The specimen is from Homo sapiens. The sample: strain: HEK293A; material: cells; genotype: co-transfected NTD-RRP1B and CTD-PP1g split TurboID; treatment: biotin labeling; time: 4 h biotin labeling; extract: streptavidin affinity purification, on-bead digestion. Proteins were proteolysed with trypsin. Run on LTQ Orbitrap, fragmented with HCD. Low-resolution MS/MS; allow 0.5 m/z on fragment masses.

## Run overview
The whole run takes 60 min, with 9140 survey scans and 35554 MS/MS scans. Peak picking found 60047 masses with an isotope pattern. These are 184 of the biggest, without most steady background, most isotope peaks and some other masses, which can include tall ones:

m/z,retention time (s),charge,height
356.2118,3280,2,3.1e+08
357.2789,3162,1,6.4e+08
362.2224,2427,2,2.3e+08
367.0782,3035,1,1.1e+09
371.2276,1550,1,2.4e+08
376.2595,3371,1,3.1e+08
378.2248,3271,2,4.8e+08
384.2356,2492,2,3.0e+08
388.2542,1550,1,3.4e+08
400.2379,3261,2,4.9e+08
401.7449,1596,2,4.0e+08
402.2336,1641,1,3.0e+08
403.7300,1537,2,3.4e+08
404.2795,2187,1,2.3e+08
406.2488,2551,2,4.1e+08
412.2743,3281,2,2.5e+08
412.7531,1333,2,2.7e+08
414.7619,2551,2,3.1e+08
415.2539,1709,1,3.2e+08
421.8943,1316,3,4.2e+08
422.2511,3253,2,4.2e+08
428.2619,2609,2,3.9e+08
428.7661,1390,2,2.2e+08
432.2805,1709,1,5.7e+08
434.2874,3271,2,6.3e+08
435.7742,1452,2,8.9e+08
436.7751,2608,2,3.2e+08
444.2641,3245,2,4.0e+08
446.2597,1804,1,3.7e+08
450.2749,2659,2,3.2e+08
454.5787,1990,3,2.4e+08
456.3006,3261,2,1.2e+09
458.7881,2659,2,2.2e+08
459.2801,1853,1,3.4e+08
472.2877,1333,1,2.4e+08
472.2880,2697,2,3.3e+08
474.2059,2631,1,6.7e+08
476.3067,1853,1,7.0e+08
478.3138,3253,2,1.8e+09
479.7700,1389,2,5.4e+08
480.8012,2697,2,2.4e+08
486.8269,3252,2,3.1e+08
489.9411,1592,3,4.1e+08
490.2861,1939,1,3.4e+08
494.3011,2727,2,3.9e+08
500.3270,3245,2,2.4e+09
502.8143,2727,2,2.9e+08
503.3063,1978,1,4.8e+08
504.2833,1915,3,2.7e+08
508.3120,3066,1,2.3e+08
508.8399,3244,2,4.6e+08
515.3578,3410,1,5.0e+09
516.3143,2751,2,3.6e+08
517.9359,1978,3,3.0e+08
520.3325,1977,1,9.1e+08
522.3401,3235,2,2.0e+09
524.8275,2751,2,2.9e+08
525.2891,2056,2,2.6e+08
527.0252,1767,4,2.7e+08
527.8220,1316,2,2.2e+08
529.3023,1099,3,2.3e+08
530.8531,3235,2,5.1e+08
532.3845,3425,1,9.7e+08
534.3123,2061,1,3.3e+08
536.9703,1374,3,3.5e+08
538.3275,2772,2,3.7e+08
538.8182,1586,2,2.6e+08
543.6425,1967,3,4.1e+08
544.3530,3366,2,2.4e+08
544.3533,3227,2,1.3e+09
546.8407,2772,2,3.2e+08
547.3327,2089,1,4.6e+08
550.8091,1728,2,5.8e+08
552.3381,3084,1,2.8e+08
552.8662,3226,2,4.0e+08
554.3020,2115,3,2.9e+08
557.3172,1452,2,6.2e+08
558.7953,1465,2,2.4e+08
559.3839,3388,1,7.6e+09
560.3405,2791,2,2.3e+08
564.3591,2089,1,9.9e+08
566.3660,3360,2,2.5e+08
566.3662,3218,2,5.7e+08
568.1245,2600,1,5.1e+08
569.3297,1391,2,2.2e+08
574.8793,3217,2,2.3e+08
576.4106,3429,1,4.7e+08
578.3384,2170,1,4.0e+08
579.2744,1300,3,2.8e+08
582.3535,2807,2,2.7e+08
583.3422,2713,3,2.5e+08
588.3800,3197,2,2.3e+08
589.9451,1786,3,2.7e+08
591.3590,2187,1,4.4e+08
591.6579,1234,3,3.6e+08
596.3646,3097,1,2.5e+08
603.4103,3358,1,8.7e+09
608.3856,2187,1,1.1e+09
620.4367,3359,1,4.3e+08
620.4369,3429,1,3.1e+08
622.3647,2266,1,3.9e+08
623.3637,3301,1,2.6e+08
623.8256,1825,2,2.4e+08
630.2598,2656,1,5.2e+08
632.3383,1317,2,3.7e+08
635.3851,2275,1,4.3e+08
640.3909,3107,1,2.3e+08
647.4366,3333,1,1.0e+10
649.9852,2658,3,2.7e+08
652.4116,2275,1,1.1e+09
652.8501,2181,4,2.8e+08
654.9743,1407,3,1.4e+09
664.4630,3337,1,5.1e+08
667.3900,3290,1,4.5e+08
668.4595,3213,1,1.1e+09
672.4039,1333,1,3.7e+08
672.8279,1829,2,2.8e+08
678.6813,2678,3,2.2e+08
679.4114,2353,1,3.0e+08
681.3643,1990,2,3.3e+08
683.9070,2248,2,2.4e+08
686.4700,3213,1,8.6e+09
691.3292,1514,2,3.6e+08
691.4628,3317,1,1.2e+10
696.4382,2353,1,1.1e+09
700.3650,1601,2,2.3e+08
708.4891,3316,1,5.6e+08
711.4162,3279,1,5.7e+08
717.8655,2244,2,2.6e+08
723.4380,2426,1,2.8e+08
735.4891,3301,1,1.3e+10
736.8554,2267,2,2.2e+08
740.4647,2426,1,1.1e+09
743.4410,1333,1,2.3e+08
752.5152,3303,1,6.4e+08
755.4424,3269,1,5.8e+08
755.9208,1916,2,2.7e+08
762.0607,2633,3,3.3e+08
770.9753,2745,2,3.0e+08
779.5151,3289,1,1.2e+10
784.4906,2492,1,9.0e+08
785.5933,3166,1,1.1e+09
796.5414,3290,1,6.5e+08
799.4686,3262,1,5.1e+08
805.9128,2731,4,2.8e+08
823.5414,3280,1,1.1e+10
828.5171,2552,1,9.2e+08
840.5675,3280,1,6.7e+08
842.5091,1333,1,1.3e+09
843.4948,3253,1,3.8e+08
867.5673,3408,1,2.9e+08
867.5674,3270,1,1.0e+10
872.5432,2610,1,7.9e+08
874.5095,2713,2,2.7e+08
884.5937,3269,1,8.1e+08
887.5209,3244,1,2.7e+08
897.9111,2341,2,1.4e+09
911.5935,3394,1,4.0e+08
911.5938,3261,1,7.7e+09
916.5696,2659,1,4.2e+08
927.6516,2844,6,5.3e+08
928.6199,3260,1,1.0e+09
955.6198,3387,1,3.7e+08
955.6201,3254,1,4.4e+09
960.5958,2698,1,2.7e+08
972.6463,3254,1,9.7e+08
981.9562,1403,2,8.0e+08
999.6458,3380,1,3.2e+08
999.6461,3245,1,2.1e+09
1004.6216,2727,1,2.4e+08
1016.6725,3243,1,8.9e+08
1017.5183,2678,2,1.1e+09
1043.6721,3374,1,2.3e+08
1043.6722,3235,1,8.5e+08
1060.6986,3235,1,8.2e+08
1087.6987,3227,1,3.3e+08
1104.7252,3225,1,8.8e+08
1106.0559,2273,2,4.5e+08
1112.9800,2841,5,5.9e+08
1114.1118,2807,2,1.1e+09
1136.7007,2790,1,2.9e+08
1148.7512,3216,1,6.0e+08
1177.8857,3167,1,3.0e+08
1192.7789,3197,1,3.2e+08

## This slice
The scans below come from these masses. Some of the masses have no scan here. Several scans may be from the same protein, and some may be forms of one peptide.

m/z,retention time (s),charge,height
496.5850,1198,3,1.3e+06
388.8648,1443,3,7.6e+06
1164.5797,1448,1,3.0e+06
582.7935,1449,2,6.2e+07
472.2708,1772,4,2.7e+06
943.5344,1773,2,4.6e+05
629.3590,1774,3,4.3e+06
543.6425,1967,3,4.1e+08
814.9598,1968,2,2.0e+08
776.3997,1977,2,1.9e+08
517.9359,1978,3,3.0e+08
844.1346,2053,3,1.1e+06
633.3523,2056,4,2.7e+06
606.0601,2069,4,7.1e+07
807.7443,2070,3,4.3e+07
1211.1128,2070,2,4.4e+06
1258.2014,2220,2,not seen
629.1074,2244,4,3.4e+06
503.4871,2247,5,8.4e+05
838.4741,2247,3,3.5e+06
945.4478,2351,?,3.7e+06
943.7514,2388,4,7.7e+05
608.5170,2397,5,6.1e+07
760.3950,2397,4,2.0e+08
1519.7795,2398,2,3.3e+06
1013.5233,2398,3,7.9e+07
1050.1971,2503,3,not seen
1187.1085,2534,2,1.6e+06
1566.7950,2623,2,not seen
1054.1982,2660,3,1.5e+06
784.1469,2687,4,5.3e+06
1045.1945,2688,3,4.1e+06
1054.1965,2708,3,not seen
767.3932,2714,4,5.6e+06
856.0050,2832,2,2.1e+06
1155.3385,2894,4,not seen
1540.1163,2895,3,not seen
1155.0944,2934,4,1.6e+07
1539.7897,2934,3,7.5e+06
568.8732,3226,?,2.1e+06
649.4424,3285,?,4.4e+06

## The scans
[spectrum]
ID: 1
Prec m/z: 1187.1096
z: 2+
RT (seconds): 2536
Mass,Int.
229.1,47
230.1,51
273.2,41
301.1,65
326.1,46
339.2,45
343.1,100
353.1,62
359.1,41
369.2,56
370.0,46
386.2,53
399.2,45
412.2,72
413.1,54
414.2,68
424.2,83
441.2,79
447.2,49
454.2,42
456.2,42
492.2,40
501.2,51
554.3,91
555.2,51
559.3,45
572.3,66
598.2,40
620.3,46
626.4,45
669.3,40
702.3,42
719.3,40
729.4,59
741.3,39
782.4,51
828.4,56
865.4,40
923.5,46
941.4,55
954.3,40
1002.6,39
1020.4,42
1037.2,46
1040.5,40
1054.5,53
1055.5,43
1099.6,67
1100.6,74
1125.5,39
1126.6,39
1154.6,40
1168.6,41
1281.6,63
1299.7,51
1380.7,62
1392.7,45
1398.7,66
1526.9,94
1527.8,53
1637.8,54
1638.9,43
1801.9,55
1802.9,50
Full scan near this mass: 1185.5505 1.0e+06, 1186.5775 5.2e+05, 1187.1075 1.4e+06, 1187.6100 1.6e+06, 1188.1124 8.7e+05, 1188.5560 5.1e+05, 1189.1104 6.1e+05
Rank 1: LDNASAFQGAVISPHYDS[Formyl]LLVK 45%
From: Pyruvate carboxylase, mitochondrial (PC, P11498), if the peptide is right
Annotated peaks:
b3: 343.1
y14: 1526.9
b4: 414.2
y9: 1099.6
b6: 572.3
y12: 1398.7
y16: 1801.9
a4: 386.2
y14 isotope: 1527.8
y11: 1299.7
b5: 501.2
y16 isotope: 1802.9
b2: 229.1
b3-NH3: 326.1
y6 or b7-NH3: 702.3
y3: 359.1
y7: 865.4
b7: 719.3
y8: 1002.6

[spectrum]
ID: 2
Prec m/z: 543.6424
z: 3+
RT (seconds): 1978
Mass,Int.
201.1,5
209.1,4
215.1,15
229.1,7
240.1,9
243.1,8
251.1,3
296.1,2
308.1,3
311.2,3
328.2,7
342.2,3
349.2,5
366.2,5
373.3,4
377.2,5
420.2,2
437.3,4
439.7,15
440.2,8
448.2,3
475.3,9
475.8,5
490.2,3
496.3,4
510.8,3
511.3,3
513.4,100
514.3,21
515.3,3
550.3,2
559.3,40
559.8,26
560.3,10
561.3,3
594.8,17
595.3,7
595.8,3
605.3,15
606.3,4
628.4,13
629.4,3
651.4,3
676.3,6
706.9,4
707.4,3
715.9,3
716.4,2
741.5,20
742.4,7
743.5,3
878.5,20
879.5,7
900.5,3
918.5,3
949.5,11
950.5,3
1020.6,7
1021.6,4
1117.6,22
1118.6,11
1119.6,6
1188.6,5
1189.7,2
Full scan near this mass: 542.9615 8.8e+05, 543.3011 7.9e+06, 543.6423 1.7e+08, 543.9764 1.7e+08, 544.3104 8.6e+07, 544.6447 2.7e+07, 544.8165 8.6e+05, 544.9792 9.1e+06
Rank 1: VVEIAPAAHLDPQLR 99%
From: Pyruvate carboxylase, mitochondrial (PC, P11498)
Annotated peaks:
y4: 513.4
y10++: 559.8
y10: 1117.6
y4 isotope: 514.3
y6: 741.5
y7: 878.5
y11++: 594.8
y7++: 439.7
y5: 628.4
y8: 949.5
y10 isotope: 1118.6
y8++: 475.3
y9: 1020.6
y6 isotope: 742.4
b3: 328.2
y7 isotope: 879.5
y11: 1188.6
y4-NH3: 496.3
y9 isotope: 1021.6
y13++: 715.9
y8 isotope: 950.5
y5 isotope: 629.4
y12++: 651.4
y11 isotope: 1189.7

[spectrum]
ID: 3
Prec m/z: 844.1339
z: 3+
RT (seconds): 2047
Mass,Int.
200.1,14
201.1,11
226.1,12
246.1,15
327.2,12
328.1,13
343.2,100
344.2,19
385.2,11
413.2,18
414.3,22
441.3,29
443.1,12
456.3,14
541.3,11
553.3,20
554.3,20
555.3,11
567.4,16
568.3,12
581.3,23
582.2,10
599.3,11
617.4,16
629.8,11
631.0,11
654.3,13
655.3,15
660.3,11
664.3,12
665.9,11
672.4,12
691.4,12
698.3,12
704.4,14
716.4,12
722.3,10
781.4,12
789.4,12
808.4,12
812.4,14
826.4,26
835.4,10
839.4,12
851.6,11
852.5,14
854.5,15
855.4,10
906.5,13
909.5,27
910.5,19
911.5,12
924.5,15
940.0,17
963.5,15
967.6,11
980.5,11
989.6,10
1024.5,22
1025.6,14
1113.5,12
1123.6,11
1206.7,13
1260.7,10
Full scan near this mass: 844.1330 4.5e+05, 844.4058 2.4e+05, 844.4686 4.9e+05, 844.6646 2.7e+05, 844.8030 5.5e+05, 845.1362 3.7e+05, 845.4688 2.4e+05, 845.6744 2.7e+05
Rank 1: AQKLLHYLGHVM[Oxidation]VN[Deamidated]GPTTPIPVK 95%
From: Pyruvate carboxylase, mitochondrial (PC, P11498)
Annotated peaks:
y3: 343.2
b4: 441.3
y9: 909.5
b10++: 581.3
y10 or b9: 1024.5
b5: 554.3
y5: 553.3
y9 isotope: 910.5
a4: 413.2
b7: 854.5
y2: 246.1
b2: 200.1
b12++: 704.4
y8: 852.5
y4: 456.3
b3: 328.1
b6: 691.4
b11++: 631.0
y11: 1123.6
b8: 967.6
b7 isotope: 855.4
b11: 1260.7

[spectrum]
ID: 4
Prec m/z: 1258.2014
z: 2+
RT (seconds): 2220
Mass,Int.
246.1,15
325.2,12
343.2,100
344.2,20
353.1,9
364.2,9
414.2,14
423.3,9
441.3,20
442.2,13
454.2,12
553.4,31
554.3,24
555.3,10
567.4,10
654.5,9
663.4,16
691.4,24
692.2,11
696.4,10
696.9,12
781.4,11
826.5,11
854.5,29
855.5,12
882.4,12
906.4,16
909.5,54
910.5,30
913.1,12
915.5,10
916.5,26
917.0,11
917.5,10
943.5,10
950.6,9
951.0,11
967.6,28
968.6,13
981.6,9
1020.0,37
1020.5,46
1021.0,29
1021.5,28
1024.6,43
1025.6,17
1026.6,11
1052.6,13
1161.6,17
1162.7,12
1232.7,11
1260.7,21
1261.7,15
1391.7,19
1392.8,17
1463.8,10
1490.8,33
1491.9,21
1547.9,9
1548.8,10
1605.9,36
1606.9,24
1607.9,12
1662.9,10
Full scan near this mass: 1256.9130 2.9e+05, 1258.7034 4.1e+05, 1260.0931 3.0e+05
Rank 1: AQKLLHYLGHVMVN[Deamidated]GPTTPIPVK picked at isotope +1 90%
From: Pyruvate carboxylase, mitochondrial (PC, P11498)
Annotated peaks:
y3: 343.2
y9: 909.5
y10 or b9: 1024.6
b14: 1605.9
y14: 1490.8
y5: 553.4
y9 isotope: 910.5
b7: 854.5
b8: 967.6
b6: 691.4
b5: 554.3
b14 isotope: 1606.9
y14 isotope: 1491.9
b11: 1260.7
b4: 441.3
b12: 1391.7
b10: 1161.6
b12 isotope: 1392.8
a6: 663.4
y2: 246.1
b11 isotope: 1261.7
b8 isotope: 968.6
b7 isotope: 855.5
b10 isotope: 1162.7
y3-H2O: 325.2
b6 isotope: 692.2
a11: 1232.7
a7: 826.5
y15 isotope: 1548.8
b5 isotope: 555.3
b15: 1662.9
b12++: 696.4
b4-H2O: 423.3
y6: 654.5
y15: 1547.9
b8-NH3: 950.6

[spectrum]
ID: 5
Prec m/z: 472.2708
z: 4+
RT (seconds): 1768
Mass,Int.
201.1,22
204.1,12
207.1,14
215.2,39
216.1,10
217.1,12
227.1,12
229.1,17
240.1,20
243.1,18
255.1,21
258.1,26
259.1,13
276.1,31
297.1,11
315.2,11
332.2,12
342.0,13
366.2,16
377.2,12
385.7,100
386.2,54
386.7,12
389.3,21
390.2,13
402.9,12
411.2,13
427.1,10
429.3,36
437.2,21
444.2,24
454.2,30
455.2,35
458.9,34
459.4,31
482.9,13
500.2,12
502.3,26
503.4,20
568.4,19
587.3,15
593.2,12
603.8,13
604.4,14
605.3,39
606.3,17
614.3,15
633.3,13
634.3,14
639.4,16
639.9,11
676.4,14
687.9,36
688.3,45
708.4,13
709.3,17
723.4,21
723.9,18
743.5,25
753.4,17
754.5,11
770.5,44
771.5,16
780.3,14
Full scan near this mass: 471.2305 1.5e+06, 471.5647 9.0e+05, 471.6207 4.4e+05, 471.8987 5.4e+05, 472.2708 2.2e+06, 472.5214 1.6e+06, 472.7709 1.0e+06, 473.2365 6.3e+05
Relative to scan 2, the neutral mass is about 257.15 Da heavier. Moved by the same mass, divided by the ion's charge: that scan's y4 to 770.5 (y6 here), y7++ to 568.4 (y9++ here), y8++ to 603.8 (y10++ here), y10++ to 688.3 (y12++ here), y11++ to 723.4 (y13++ here).
Rank 1: VVEIAPAAHLDPQLRTR 99%
From: Pyruvate carboxylase, mitochondrial (PC, P11498)
Annotated peaks:
y6++: 385.7
y12++: 688.3
y6: 770.5
y2: 276.1
y12+++: 459.4
y13++: 723.4
y9++: 568.4
y11++: 639.4
y6 isotope: 771.5
y10++: 603.8

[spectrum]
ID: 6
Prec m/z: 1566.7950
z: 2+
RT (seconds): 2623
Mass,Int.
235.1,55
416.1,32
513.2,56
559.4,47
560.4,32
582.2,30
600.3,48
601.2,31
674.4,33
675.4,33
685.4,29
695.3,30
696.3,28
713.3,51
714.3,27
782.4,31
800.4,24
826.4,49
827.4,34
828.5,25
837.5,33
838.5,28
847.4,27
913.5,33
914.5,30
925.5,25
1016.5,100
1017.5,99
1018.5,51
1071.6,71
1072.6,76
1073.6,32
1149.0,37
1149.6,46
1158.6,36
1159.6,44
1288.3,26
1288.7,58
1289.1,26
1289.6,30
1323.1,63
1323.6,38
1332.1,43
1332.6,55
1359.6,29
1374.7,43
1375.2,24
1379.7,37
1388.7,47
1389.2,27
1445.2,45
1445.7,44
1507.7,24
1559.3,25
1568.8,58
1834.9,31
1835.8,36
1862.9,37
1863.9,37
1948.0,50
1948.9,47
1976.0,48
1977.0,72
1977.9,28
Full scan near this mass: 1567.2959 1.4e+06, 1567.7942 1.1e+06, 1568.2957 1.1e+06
Rank 1: SGEGMGIRLDNASAFQGAVISPHYDSLLVK 90%
From: Pyruvate carboxylase, mitochondrial (PC, P11498)
Annotated peaks:
b10: 1016.5
y9: 1071.6
b13: 1288.7
y5: 559.4
y10: 1158.6
y6: 674.4
y7: 837.5
b14: 1359.6

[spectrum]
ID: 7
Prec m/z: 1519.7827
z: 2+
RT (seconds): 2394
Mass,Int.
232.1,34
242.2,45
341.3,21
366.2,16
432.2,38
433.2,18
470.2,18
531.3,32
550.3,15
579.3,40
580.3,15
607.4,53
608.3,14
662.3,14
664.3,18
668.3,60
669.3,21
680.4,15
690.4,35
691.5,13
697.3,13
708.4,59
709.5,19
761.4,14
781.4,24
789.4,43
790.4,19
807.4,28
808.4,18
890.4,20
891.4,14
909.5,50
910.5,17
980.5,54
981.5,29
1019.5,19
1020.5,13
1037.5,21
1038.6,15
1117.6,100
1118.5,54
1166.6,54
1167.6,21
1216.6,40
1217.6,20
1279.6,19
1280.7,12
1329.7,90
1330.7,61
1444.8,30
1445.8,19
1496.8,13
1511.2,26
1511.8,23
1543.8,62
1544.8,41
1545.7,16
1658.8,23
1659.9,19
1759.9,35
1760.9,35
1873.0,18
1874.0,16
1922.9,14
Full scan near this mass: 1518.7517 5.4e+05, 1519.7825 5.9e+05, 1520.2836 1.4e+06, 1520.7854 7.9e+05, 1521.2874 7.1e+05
Rank 1: LQVEHTVTEEITDVDLVHAQIHVAEGR 99%
From: Pyruvate carboxylase, mitochondrial (PC, P11498)
Annotated peaks:
y10: 1117.6
y12: 1329.7
y14: 1543.8
y12 isotope: 1330.7
y6: 668.3
b6: 708.4
b10: 1166.6
y9: 980.5
y10 isotope: 1118.5
b5: 607.4
y8: 909.5
b2: 242.2
b7-H2O: 789.4
y14 isotope: 1544.8
y11: 1216.6
y4: 432.2
y16: 1759.9
y16 isotope: 1760.9
b6-H2O: 690.4
y2: 232.1
y5: 531.3
y13: 1444.8
y9 isotope: 981.5
b7: 807.4
y7: 781.4
y15: 1658.8
b9: 1037.5
y6 isotope: 669.3
b10 isotope: 1167.6
b3: 341.3
b8-H2O: 890.4
y11 isotope: 1217.6
y13 isotope: 1445.8
b6 isotope: 709.5
b11: 1279.6
y15 isotope: 1659.9
b9-H2O: 1019.5
b4: 470.2
b7 isotope: 808.4
y17: 1873.0
y8 isotope: 910.5
y17 isotope: 1874.0
a6: 680.4
b9 isotope: 1038.6
b5 isotope: 608.3
b6-H2O isotope: 691.5
b11 isotope: 1280.7

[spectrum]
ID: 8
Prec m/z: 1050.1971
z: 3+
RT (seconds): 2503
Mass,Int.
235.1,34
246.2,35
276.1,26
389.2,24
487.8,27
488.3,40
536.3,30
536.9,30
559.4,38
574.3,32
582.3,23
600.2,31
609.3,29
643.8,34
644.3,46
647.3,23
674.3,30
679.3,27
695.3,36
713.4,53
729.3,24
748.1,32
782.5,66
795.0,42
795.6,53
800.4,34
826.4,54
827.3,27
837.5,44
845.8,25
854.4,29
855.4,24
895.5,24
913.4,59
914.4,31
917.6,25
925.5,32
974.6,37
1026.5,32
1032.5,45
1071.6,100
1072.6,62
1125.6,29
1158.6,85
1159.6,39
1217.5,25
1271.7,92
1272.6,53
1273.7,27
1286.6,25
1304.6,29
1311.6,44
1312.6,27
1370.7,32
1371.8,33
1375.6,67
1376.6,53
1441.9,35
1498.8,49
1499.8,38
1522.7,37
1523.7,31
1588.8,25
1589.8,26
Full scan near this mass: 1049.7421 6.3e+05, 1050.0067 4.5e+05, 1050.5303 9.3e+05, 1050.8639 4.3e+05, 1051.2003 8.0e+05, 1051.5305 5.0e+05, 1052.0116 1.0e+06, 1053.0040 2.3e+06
Relative to scan 6, the neutral mass is about 15.99 Da heavier. The peaks in common include scan 6's y5, y6, y7, y9 and y10. Shifted by that mass: scan 6's b10 to 1032.5, b13 to 1304.6, b14 to 1375.6.
Rank 1: SGEGM[Oxidation]GIRLDNASAFQGAVISPHYDSLLVK 99%
From: Pyruvate carboxylase, mitochondrial (PC, P11498)
Annotated peaks:
y9: 1071.6
y11: 1271.7
y10: 1158.6
b14: 1375.6
y22+++: 782.5
y9 isotope: 1072.6
y11 isotope: 1272.6
b14 isotope: 1376.6
y14: 1498.8
b10: 1032.5
y7: 837.5
y10 isotope: 1159.6
y14 isotope: 1499.8
y5: 559.4
y8: 974.6
b15: 1522.7
y2: 246.2
y13: 1441.9
y12 isotope: 1371.8
y12: 1370.7
b11++: 574.3
b15 isotope: 1523.7
y6: 674.3
y9++: 536.3
b13: 1304.6
b17++: 854.4
b12++: 609.3
y8++: 487.8
b14-H2O++: 679.3
b13-H2O or b25-H2O++: 1286.6
b12: 1217.5
b17-H2O++ or b17-NH3++: 845.8
b9: 917.6

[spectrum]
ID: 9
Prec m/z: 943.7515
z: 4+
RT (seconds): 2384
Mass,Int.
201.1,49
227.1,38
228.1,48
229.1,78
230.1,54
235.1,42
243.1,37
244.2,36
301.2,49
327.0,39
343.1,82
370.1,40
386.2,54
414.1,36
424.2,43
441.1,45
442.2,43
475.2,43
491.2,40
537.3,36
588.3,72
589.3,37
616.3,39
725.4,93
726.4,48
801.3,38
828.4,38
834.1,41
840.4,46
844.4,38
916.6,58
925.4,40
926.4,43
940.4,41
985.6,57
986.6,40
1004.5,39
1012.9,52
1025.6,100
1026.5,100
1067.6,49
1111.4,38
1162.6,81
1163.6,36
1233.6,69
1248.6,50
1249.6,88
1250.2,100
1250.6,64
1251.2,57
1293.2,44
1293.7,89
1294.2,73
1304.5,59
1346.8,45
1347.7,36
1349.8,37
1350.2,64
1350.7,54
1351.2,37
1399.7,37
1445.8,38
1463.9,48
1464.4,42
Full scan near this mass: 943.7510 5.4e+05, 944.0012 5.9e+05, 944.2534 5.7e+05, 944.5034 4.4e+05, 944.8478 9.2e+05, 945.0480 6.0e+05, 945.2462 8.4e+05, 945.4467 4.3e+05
Rank 1: LDNASAFQGAVISPHYDSLLVKVIAHGKDHPTAATK 99%
From: Pyruvate carboxylase, mitochondrial (PC, P11498)
Annotated peaks:
y10: 1025.6
y7: 725.4
y24++: 1293.7
y23++: 1249.6
b3: 343.1
y11: 1162.6
b2: 229.1
y6: 588.3
y12: 1233.6
a2: 201.1
y7 isotope: 726.4
y8: 840.4
y13: 1346.8
y5: 491.2
y14: 1445.8
y25++: 1349.8
y26++: 1399.7
y6 isotope: 589.3
y11 isotope: 1163.6
y13 isotope: 1347.7
b4: 414.1

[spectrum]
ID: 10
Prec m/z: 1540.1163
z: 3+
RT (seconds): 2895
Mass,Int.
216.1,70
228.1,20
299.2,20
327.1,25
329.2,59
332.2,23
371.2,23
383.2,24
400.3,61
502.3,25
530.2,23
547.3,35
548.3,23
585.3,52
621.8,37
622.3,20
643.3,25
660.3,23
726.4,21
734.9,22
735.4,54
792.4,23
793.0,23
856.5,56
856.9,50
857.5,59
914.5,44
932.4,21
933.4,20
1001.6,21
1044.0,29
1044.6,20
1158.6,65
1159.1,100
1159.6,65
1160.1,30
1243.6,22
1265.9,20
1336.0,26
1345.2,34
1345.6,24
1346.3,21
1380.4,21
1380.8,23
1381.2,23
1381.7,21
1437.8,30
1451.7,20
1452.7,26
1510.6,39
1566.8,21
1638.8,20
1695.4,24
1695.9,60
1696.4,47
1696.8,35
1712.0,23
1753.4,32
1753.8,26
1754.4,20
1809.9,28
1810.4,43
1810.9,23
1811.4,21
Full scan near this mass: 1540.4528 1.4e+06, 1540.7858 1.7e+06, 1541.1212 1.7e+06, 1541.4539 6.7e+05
Rank 1: TNIAFLQNVLNNQQFLAGTVDTQFIDENPELFQ[Deamidated]LRPAQNR 50%; alternatively TNIAFLQNVLNNQQFLAGTVDTQFIDEN[Deamidated]PELFQLRPAQNR 40%
Positional isomers that this scan does not fully resolve.
From: Pyruvate carboxylase, mitochondrial (PC, P11498)
Annotated peaks (best match):
y19++: 1159.1
b2: 216.1
b4: 400.3
y29++: 1695.9
b3: 329.2
y12++: 735.4
y5: 585.3
y14++: 856.9
y15++: 914.5
y26++: 1510.6
b5: 547.3
y23++: 1345.2
b13-H2O or y12-NH3: 1452.7
b6-NH3: 643.3
b4-NH3: 383.2
y13++: 792.4
b5-NH3: 530.2
y6++: 371.2
b6: 660.3
y24++: 1380.8
y10: 1243.6
b9: 1001.6
y21++ or b23++: 1265.9
y10++: 622.3
y28++: 1638.8
y12-H2O: 1451.7

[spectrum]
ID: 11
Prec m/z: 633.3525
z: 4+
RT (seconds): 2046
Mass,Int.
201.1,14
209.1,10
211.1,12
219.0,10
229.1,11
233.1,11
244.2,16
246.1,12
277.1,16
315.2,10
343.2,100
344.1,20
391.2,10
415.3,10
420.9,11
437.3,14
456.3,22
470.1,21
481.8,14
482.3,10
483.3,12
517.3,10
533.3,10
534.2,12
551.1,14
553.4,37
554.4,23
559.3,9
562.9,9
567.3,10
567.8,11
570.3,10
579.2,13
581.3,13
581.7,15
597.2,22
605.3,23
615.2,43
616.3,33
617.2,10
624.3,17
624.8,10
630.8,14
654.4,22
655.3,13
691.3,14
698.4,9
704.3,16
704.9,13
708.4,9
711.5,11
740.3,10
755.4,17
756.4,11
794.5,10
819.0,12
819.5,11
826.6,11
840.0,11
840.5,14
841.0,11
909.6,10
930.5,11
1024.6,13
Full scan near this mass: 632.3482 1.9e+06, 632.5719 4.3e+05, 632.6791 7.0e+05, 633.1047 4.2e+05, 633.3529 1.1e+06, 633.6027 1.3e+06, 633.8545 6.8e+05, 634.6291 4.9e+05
The same neutral mass as scan 3, at another charge and at about the same time. The peaks in common include that scan's b11++, y2, y3, y4, y5 and y9.
Rank 1: AQKLLHYLGHVM[Oxidation]VN[Deamidated]GPTTPIPVK 90%
From: Pyruvate carboxylase, mitochondrial (PC, P11498)
Annotated peaks:
y3: 343.2
y5: 553.4
y4: 456.3
y6: 654.4
y7: 755.4
b11++: 630.8
y10 or b9: 1024.6
y2: 246.1
b15++: 840.0
y9: 909.6

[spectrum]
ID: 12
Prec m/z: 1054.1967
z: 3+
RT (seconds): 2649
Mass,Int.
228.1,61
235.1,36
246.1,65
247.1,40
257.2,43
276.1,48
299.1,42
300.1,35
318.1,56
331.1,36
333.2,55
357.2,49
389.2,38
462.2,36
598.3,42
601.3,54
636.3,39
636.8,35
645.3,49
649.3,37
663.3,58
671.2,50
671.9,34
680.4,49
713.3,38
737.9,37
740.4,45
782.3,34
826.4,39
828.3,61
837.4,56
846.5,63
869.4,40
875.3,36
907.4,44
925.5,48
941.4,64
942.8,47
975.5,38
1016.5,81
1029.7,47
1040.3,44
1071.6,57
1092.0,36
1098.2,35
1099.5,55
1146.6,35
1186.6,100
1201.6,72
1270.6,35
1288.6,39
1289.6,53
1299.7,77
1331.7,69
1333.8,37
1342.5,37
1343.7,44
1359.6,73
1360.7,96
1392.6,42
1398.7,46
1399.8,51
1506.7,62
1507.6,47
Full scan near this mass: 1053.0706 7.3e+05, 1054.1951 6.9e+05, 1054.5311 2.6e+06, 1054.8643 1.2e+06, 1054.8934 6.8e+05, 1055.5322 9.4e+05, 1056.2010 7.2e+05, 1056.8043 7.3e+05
Relative to scan 6, the neutral mass is about 27.99 Da heavier. Recurring here: scan 6's b10, b13, b14, y7 and y9. Moved by the same mass: that scan's y10 to 1186.6.
Rank 1: SGEGMGIRLDNASAFQGAVIS[Formyl]PHYDSLLVK 75%; alternatively SGEGMGIRLDNASAFQGAVISPHYDS[Formyl]LLVK 10%
Positional isomers that this scan does not fully resolve.
From: Pyruvate carboxylase, mitochondrial (PC, P11498)
Annotated peaks (best match):
y10: 1186.6
b10: 1016.5
y11: 1299.7
b14: 1359.6
b12: 1201.6
y2 or a3: 246.1
b17++: 846.5
b15: 1506.7
y15++: 828.3
y9: 1071.6
y7: 837.4
b12++ or y16+++: 601.3
b14++: 680.4
b15 isotope: 1507.6
y12: 1398.7
b13: 1288.6
b4: 331.1
b5: 462.2
b13-H2O: 1270.6

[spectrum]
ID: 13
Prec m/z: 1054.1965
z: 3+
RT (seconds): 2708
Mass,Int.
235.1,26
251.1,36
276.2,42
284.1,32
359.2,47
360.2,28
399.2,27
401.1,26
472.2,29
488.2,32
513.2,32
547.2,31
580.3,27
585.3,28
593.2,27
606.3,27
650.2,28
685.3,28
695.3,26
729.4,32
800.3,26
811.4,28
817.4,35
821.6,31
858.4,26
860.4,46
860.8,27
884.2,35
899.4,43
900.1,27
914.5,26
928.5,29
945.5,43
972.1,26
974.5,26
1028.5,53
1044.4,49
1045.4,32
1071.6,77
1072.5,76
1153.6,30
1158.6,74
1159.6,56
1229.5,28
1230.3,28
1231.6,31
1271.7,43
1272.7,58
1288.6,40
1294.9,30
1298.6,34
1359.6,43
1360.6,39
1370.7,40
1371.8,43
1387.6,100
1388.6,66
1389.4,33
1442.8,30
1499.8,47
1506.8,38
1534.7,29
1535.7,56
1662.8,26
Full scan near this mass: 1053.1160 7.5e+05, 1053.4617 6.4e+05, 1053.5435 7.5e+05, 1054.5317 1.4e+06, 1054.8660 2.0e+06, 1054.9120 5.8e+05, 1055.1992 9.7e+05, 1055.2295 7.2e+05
Rank 1: S[Formyl]GEGMGIRLDNASAFQGAVISPHYDSLLVK 35%
From: Pyruvate carboxylase, mitochondrial (PC, P11498), if the peptide is right
Annotated peaks:
b14: 1387.6
y9: 1071.6
y10: 1158.6
b14 isotope: 1388.6
y10 isotope: 1159.6
b10: 1044.4
y3 or b4: 359.2
b17++: 860.4
b19++: 945.5
y12 isotope: 1371.8
y11: 1271.7
y12: 1370.7
b13-H2O: 1298.6
b3-H2O: 284.1
b6: 547.2
b15: 1534.7
y4 or b5-H2O: 472.2
b12: 1229.5
b11++ or y10++: 580.3
b12-H2O++: 606.3
y17-NH3++ or y17-H2O++: 914.5
y8: 974.5
b16: 1662.8

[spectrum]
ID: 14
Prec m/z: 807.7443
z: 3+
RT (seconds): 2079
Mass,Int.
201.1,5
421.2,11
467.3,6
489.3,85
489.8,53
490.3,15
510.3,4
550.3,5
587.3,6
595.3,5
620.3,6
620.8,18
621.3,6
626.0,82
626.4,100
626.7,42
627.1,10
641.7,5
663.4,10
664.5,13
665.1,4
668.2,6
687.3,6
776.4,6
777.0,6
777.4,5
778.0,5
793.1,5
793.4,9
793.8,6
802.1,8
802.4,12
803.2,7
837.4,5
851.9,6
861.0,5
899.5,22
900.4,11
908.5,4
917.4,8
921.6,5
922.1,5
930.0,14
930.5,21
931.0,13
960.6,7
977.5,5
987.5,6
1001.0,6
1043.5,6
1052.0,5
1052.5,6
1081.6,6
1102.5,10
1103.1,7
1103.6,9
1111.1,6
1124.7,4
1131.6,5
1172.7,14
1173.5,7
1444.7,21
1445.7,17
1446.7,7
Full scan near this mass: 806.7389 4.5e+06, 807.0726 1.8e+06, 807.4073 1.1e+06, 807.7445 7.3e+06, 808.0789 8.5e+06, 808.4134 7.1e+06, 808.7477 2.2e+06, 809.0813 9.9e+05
Rank 1: VTTEDPARSFQPDTGRIEVFR 90%
From: Pyruvate carboxylase, mitochondrial (PC, P11498)
Annotated peaks:
y16+++: 626.4
y8++: 489.8
b13: 1444.7
b13 isotope: 1445.7
y10-NH3: 1172.7
y17+++: 664.5
y3: 421.2
y19-NH3++ or y19-H2O++: 1102.5
y5: 663.4
b15-NH3++ or b15-H2O++: 793.4
y10-NH3 isotope: 1173.5
y8-NH3: 960.6
b18++: 1001.0
y13++: 776.4
y19++: 1111.1
y10++: 595.3
y4: 550.3
b2: 201.1
y8: 977.5

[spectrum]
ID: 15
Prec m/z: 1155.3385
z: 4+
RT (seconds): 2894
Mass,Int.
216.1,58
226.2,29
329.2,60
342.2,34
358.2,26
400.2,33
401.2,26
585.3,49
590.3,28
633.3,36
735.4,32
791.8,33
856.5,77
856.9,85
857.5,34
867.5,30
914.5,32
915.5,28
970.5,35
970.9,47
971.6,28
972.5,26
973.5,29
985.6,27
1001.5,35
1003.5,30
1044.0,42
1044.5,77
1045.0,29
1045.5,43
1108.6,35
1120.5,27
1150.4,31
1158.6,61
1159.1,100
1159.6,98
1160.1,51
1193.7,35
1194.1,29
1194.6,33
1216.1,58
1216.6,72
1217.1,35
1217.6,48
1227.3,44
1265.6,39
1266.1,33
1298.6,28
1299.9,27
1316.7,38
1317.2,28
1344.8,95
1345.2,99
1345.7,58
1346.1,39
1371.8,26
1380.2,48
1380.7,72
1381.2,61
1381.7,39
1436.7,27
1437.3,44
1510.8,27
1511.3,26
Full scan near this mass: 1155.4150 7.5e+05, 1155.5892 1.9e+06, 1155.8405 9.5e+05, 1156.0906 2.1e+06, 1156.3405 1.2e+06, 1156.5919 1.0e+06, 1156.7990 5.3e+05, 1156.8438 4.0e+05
Rank 1: TNIAFLQNVLNNQQFLAGTVDTQFIDEN[Deamidated]PELFQLRPAQNR 25%; alternatively TNIAFLQNVLNNQQFLAGTVDTQ[Deamidated]FIDENPELFQLRPAQNR 20%; alternatively TNIAFLQNVLNNQQFLAGTVDTQFIDENPELFQ[Deamidated]LRPAQNR 20%; alternatively TNIAFLQNVLNNQQFLAGTVDTQFIDENPELFQLRPAQN[Deamidated]R 15%
Positional isomers that this scan does not fully resolve.
From: Pyruvate carboxylase, mitochondrial (PC, P11498)
Annotated peaks (best match):
y23++: 1345.2
y20++: 1216.6
y24++: 1380.7
b3: 329.2
b2: 216.1
y5: 585.3
y25++: 1437.3
y22++: 1316.7
b9: 1001.5
y21++ or b23++: 1266.1
b4: 400.2
a9: 973.5
y26++: 1510.8
y11: 1371.8

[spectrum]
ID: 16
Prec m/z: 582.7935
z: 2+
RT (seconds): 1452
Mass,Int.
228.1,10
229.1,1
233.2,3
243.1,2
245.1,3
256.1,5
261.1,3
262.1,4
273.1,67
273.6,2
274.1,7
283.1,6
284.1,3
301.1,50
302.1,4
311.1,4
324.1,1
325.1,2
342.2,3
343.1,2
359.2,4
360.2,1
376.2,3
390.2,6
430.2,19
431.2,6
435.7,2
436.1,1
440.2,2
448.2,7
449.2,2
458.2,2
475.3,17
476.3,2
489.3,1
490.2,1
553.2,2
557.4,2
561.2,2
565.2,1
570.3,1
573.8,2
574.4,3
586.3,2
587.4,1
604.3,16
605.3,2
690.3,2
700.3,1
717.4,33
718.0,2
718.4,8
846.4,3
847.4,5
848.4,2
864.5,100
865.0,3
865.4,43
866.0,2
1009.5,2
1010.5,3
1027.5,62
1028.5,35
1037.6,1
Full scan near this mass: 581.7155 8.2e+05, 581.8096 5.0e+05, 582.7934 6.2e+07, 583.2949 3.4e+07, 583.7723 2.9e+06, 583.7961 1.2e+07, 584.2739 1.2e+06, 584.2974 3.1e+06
Rank 1: HYFIEVNSR 99%
From: Pyruvate carboxylase, mitochondrial (PC, P11498)
Annotated peaks:
y7: 864.5
a2: 273.1
y8: 1027.5
b2: 301.1
y8 isotope: 1028.5
y6: 717.4
b3-H2O: 430.2
y4: 475.3
y5: 604.3
b3: 448.2
b2-H2O: 283.1
y7-NH3: 847.4
y2: 262.1
y3: 376.2
y8-NH3: 1010.5
y2-NH3: 245.1
y7-H2O: 846.4
y5 isotope: 605.3
y5-H2O: 586.3
b5: 690.3
b4: 561.2
precursor-H2O++: 573.8
y4-NH3: 458.2
y4 isotope: 476.3
b3 isotope: 449.2
y7-NH3 isotope: 848.4

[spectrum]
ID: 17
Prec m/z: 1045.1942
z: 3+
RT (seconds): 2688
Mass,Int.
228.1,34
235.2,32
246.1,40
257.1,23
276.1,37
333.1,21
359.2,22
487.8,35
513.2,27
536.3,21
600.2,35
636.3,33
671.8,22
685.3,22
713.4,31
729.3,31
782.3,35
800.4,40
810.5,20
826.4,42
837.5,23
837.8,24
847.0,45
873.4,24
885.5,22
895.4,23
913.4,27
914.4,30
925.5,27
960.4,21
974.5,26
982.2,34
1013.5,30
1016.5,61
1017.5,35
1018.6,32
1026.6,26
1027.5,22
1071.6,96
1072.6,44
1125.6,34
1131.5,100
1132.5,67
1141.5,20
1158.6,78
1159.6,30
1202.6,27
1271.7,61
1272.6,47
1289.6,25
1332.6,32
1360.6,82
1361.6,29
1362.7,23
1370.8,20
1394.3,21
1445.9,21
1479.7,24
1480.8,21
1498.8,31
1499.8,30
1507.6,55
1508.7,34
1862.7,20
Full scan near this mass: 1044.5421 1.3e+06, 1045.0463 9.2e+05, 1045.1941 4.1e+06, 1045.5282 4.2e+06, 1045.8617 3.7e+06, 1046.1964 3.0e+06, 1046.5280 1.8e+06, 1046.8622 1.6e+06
Compared with scan 6, this peptide measures about 0.99 Da heavier. The peaks in common include scan 6's b10, y7, y9 and y10.
Rank 1: SGEGMGIRLDN[Deamidated]ASAFQGAVISPHYDSLLVK 85%
From: Pyruvate carboxylase, mitochondrial (PC, P11498)
Annotated peaks:
b11: 1131.5
y9: 1071.6
b14: 1360.6
y10: 1158.6
b11 isotope: 1132.5
b10: 1016.5
y11: 1271.7
b15: 1507.6
y11 isotope: 1272.6
b17++: 847.0
y9 isotope: 1072.6
y2: 246.1
b10 isotope: 1017.5
y8++: 487.8
b15 isotope: 1508.7
y2-H2O: 228.1
a14: 1332.6
y14: 1498.8
y14 isotope: 1499.8
y17-NH3++ or y17-H2O++: 914.4
y10 isotope: 1159.6
b14 isotope: 1361.6
b12: 1202.6
y8: 974.5
b13: 1289.6
b17-H2O++: 837.8
a9 or b18-H2O++: 873.4
a15: 1479.7
b3-NH3: 257.1
y7: 837.5
y3: 359.2
b14-H2O++: 671.8
y9++: 536.3
y12: 1370.8
b19: 1862.7

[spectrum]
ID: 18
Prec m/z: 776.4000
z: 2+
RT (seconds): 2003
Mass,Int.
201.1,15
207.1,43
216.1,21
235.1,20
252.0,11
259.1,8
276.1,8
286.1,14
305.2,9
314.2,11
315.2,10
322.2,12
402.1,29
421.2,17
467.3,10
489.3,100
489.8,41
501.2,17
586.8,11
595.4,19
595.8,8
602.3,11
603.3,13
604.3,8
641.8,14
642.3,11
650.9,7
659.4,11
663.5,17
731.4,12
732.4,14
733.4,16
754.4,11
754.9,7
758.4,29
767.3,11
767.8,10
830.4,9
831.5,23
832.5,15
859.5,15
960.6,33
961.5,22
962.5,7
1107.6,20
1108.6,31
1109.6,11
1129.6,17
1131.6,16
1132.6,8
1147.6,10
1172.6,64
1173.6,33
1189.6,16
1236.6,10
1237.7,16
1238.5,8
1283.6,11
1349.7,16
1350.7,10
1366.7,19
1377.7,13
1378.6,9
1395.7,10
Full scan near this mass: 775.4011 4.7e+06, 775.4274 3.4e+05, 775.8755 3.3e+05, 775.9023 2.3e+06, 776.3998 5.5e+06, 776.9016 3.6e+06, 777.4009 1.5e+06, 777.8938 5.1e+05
Against scan 14, this peptide measures about 869.43 Da lighter. The peaks in common include that scan's y3, y5, y8++ and y10++.
Rank 1: SFQPDTGRIEVFR 99%
From: Pyruvate carboxylase, mitochondrial (PC, P11498)
Annotated peaks:
y8++: 489.3
y10-NH3: 1172.6
a2: 207.1
y10-NH3 isotope: 1173.6
y8-NH3: 960.6
y8-NH3 isotope: 961.5
b2: 235.1
y10++: 595.4
y3: 421.2
y5: 663.5
b7: 733.4
y10: 1189.6
b10: 1131.6
y7-NH3: 859.5
b12: 1377.7
y2: 322.2
b6-NH3 or y11++: 659.4
precursor-H2O++: 767.3
y2-NH3: 305.2
b12 isotope: 1378.6
b10 isotope: 1132.6

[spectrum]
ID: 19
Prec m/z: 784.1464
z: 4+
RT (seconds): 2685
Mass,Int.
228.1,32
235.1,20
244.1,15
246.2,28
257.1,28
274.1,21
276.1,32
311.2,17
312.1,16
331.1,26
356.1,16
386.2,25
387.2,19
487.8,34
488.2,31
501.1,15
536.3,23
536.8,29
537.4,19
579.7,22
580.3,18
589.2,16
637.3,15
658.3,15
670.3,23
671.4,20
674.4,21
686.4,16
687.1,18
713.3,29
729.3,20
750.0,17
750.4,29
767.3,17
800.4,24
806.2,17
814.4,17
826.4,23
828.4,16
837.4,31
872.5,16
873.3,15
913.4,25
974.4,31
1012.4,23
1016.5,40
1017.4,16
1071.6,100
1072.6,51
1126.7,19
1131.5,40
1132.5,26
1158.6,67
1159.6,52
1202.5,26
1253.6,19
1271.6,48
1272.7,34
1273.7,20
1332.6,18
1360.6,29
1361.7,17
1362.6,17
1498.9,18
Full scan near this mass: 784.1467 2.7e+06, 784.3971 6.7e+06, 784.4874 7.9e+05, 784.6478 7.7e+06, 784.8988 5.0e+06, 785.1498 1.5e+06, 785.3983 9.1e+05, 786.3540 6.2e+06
The same neutral mass as scan 17, in a different charge state and at about the same time. Recurring here: that scan's y7, y8, y8++, y9, y9++, y10, y11 and y14.
Rank 1: SGEGMGIRLDN[Deamidated]ASAFQGAVISPHYDSLLVK 85%
From: Pyruvate carboxylase, mitochondrial (PC, P11498)
Annotated peaks:
y9: 1071.6
y10: 1158.6
y10 isotope: 1159.6
y9 isotope: 1072.6
y11: 1271.6
b10: 1016.5
b11: 1131.5
y8++: 487.8
y11 isotope: 1272.7
y2-H2O: 228.1
y7: 837.4
y8: 974.4
b14: 1360.6
y2: 246.2
b11 isotope: 1132.5
b12: 1202.5
b4: 331.1
y9++: 536.3
b3: 274.1
y6: 674.4
y11-H2O: 1253.6
a14: 1332.6
y14: 1498.9
y15++: 814.4
b14 isotope: 1361.7
y14++: 750.0
b10 isotope: 1017.4
y24+++: 872.5
b6-H2O: 501.1

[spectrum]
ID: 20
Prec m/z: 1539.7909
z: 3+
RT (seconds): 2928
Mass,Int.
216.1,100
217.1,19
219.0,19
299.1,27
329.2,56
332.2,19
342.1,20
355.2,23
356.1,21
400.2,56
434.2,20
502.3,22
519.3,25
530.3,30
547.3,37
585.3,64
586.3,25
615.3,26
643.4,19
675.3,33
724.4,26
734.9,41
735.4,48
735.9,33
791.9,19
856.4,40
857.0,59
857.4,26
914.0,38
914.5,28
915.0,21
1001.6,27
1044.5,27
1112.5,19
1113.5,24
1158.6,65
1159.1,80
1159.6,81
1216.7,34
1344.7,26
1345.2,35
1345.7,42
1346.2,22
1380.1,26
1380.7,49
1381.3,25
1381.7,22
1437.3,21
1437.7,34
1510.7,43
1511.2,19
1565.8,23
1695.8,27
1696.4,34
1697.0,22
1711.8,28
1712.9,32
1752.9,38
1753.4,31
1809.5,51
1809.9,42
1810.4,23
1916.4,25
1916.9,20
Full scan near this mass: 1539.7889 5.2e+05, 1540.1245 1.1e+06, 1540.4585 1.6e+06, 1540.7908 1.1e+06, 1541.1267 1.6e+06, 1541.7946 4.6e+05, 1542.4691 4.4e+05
Rank 1: TNIAFLQNVLNNQQFLAGTVDTQFIDENPELFQLRPAQNR 90%
From: Pyruvate carboxylase, mitochondrial (PC, P11498)
Annotated peaks:
b2: 216.1
y19++: 1159.1
y5: 585.3
b3: 329.2
b4: 400.2
y24++: 1380.7
y26++: 1510.7
y12++: 734.9
y14++: 856.4
y15++: 914.0
y30++: 1752.9
b5: 547.3
y14 isotope: 1712.9
y14: 1711.8
b9: 1001.6
y6-NH3: 724.4
y23++: 1344.7
a5: 519.3
y5 isotope: 586.3
y13++: 791.9
b6-NH3: 643.4
y9-NH3: 1112.5

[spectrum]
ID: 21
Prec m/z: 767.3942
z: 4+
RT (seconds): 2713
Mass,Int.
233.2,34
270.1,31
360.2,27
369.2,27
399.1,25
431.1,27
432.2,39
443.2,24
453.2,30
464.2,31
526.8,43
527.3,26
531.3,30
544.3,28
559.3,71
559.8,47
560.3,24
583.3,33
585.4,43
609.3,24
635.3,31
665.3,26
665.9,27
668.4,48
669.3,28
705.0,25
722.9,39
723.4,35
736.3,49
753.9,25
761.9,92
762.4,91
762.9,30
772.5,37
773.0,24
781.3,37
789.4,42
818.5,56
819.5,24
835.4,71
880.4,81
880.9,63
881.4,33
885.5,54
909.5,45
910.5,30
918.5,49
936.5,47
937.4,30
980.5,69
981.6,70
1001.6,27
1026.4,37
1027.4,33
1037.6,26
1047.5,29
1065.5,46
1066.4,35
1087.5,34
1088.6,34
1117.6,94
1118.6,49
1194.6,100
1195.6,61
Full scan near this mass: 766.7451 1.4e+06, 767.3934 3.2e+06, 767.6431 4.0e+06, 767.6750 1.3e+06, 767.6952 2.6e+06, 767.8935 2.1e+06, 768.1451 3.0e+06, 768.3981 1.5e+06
Relative to scan 7, the neutral mass is about 28.00 Da heavier. Shared peaks include scan 7's y4, y5, y6, y7, y8, y9 and y10. Shifted by that mass: scan 7's b2 to 270.1, b3 to 369.2, b5 to 635.3, b6 to 736.3, b7 to 835.4.
Rank 1: [Formyl]-LQVEHTVTEEITDVDLVHAQIHVAEGR 85%
From: Pyruvate carboxylase, mitochondrial (PC, P11498)
Annotated peaks:
b10: 1194.6
y10: 1117.6
b13++: 762.4
y16++: 880.4
b7: 835.4
y9: 980.5
b10 isotope: 1195.6
b6: 736.3
b8-H2O: 918.5
y10 isotope: 1118.6
y6: 668.4
b8: 936.5
b9: 1065.5
y8: 909.5
y13++: 722.9
y4: 432.2
y14++: 772.5
y7: 781.3
b9 isotope: 1066.4
b5: 635.3
b2: 270.1
y8 isotope: 910.5
b8 isotope: 937.4
y5: 531.3
b9-H2O: 1047.5
b3: 369.2
y18++: 1001.6
a9: 1037.6
y12++: 665.3
b12++: 705.0
y11++: 609.3

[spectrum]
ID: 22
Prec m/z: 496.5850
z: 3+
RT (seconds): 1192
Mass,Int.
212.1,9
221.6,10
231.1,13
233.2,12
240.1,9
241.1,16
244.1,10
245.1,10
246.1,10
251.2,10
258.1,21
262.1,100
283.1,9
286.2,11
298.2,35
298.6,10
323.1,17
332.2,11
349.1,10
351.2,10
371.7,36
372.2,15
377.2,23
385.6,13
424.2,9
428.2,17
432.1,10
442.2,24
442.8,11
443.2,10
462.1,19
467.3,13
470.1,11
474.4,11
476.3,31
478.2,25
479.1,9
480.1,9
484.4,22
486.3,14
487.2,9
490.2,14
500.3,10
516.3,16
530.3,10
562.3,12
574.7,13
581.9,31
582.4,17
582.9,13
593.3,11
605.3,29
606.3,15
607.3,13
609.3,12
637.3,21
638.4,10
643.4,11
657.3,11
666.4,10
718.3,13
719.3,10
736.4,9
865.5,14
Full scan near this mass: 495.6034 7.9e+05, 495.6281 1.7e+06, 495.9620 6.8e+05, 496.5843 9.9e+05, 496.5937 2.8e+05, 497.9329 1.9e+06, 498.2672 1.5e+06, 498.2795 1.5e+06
Rank 1: HGKHYFIEVN[Deamidated]SR 99%
From: Pyruvate carboxylase, mitochondrial (PC, P11498)
Annotated peaks:
y2: 262.1
b9+++: 371.7
y4: 476.3
y5: 605.3
b7++ or b4-H2O: 442.2
y3: 377.2
b3: 323.1
y7: 865.5
y6: 718.3
b6++: 385.6
b11++: 657.3
y2-H2O: 244.1

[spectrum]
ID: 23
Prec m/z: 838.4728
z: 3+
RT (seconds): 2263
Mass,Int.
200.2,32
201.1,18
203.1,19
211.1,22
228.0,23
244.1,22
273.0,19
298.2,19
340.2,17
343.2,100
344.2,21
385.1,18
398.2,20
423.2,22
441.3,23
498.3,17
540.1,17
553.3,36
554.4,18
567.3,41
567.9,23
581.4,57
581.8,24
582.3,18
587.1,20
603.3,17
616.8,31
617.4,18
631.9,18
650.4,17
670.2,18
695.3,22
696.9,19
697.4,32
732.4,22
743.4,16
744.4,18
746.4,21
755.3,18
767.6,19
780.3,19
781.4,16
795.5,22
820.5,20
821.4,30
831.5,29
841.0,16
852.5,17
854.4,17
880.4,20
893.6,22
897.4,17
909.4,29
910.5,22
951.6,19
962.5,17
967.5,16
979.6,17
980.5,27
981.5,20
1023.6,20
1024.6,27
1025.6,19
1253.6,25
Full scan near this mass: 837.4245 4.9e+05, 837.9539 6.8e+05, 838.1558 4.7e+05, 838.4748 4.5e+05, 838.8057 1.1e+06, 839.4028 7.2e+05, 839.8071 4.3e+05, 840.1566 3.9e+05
Compared with scan 3, this peptide measures about 16.98 Da lighter. Recurring here: scan 3's b4, b7, b8, b10++, y3, y5, y8 and y9.
Rank 1: AQKLLHYLGHVMVNGPTTPIPVK 99%
From: Pyruvate carboxylase, mitochondrial (PC, P11498)
Annotated peaks:
y3: 343.2
b10++: 581.4
y5: 553.3
b2: 200.2
y16-H2O++: 821.4
b15++: 831.5
y9: 909.4
b9: 1024.6
y18++: 980.5
y12: 1253.6
b4: 441.3
b4-H2O: 423.2
b13++: 746.4
y10: 1023.6
b9 isotope: 1025.6
y7: 755.3
b7: 854.4
y8: 852.5
b8: 967.5

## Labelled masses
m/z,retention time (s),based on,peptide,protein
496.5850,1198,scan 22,HGKHYFIEVN[Deamidated]SR,PC
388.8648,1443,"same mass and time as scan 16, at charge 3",HYFIEVNSR,PC
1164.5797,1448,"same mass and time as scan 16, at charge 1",HYFIEVNSR,PC
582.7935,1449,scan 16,HYFIEVNSR,PC
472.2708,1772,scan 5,VVEIAPAAHLDPQLRTR,PC
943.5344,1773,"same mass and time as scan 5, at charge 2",VVEIAPAAHLDPQLRTR,PC
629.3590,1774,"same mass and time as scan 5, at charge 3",VVEIAPAAHLDPQLRTR,PC
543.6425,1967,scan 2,VVEIAPAAHLDPQLR,PC
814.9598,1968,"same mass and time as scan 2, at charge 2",VVEIAPAAHLDPQLR,PC
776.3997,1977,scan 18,SFQPDTGRIEVFR,PC
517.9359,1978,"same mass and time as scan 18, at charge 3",SFQPDTGRIEVFR,PC
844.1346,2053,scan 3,AQKLLHYLGHVM[Oxidation]VN[Deamidated]GPTTPIPVK,PC
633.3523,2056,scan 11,AQKLLHYLGHVM[Oxidation]VN[Deamidated]GPTTPIPVK,PC
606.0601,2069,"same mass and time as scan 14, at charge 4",VTTEDPARSFQPDTGRIEVFR,PC
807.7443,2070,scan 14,VTTEDPARSFQPDTGRIEVFR,PC
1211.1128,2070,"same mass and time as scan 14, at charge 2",VTTEDPARSFQPDTGRIEVFR,PC
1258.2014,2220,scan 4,AQKLLHYLGHVMVN[Deamidated]GPTTPIPVK picked at isotope +1,PC
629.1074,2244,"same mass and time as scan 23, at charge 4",AQKLLHYLGHVMVNGPTTPIPVK,PC
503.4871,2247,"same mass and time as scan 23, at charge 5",AQKLLHYLGHVMVNGPTTPIPVK,PC
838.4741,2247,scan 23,AQKLLHYLGHVMVNGPTTPIPVK,PC
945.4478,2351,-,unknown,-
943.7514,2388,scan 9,LDNASAFQGAVISPHYDSLLVKVIAHGKDHPTAATK,PC
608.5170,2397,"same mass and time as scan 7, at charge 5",LQVEHTVTEEITDVDLVHAQIHVAEGR,PC
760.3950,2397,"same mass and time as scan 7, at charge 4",LQVEHTVTEEITDVDLVHAQIHVAEGR,PC
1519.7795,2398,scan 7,LQVEHTVTEEITDVDLVHAQIHVAEGR,PC
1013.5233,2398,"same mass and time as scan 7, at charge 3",LQVEHTVTEEITDVDLVHAQIHVAEGR,PC
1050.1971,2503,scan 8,SGEGM[Oxidation]GIRLDNASAFQGAVISPHYDSLLVK,PC
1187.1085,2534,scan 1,LDNASAFQGAVISPHYDS[Formyl]LLVK (only a guess),"PC, if the peptide is right"
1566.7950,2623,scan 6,SGEGMGIRLDNASAFQGAVISPHYDSLLVK,PC
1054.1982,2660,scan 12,SGEGMGIRLDNASAFQGAVIS[Formyl]PHYDSLLVK (site uncertain),PC
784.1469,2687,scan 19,SGEGMGIRLDN[Deamidated]ASAFQGAVISPHYDSLLVK,PC
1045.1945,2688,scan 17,SGEGMGIRLDN[Deamidated]ASAFQGAVISPHYDSLLVK,PC
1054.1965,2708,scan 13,S[Formyl]GEGMGIRLDNASAFQGAVISPHYDSLLVK (only a guess),"PC, if the peptide is right"
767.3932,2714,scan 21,[Formyl]-LQVEHTVTEEITDVDLVHAQIHVAEGR,PC
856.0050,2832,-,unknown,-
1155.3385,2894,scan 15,TNIAFLQNVLNNQQFLAGTVDTQFIDEN[Deamidated]PELFQLRPAQNR (site uncertain),PC
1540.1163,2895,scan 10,TNIAFLQNVLNNQQFLAGTVDTQFIDENPELFQ[Deamidated]LRPAQNR (site uncertain),PC
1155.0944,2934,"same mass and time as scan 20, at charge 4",TNIAFLQNVLNNQQFLAGTVDTQFIDENPELFQLRPAQNR,PC
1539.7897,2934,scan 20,TNIAFLQNVLNNQQFLAGTVDTQFIDENPELFQLRPAQNR,PC
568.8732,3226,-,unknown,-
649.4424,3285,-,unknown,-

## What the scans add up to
- Scans 2, 3, 4, 5, 6, 7, 8, 9, 10, 11, 12, 14, 15, 16, 17, 18, 19, 20, 21, 22 and 23: 11 peptides of Pyruvate carboxylase, mitochondrial (PC, P11498). These scans cover residues 274-290, 317-355, 378-442 and 457-519 of its 1178 residues. Scans 1 and 13 may belong here too.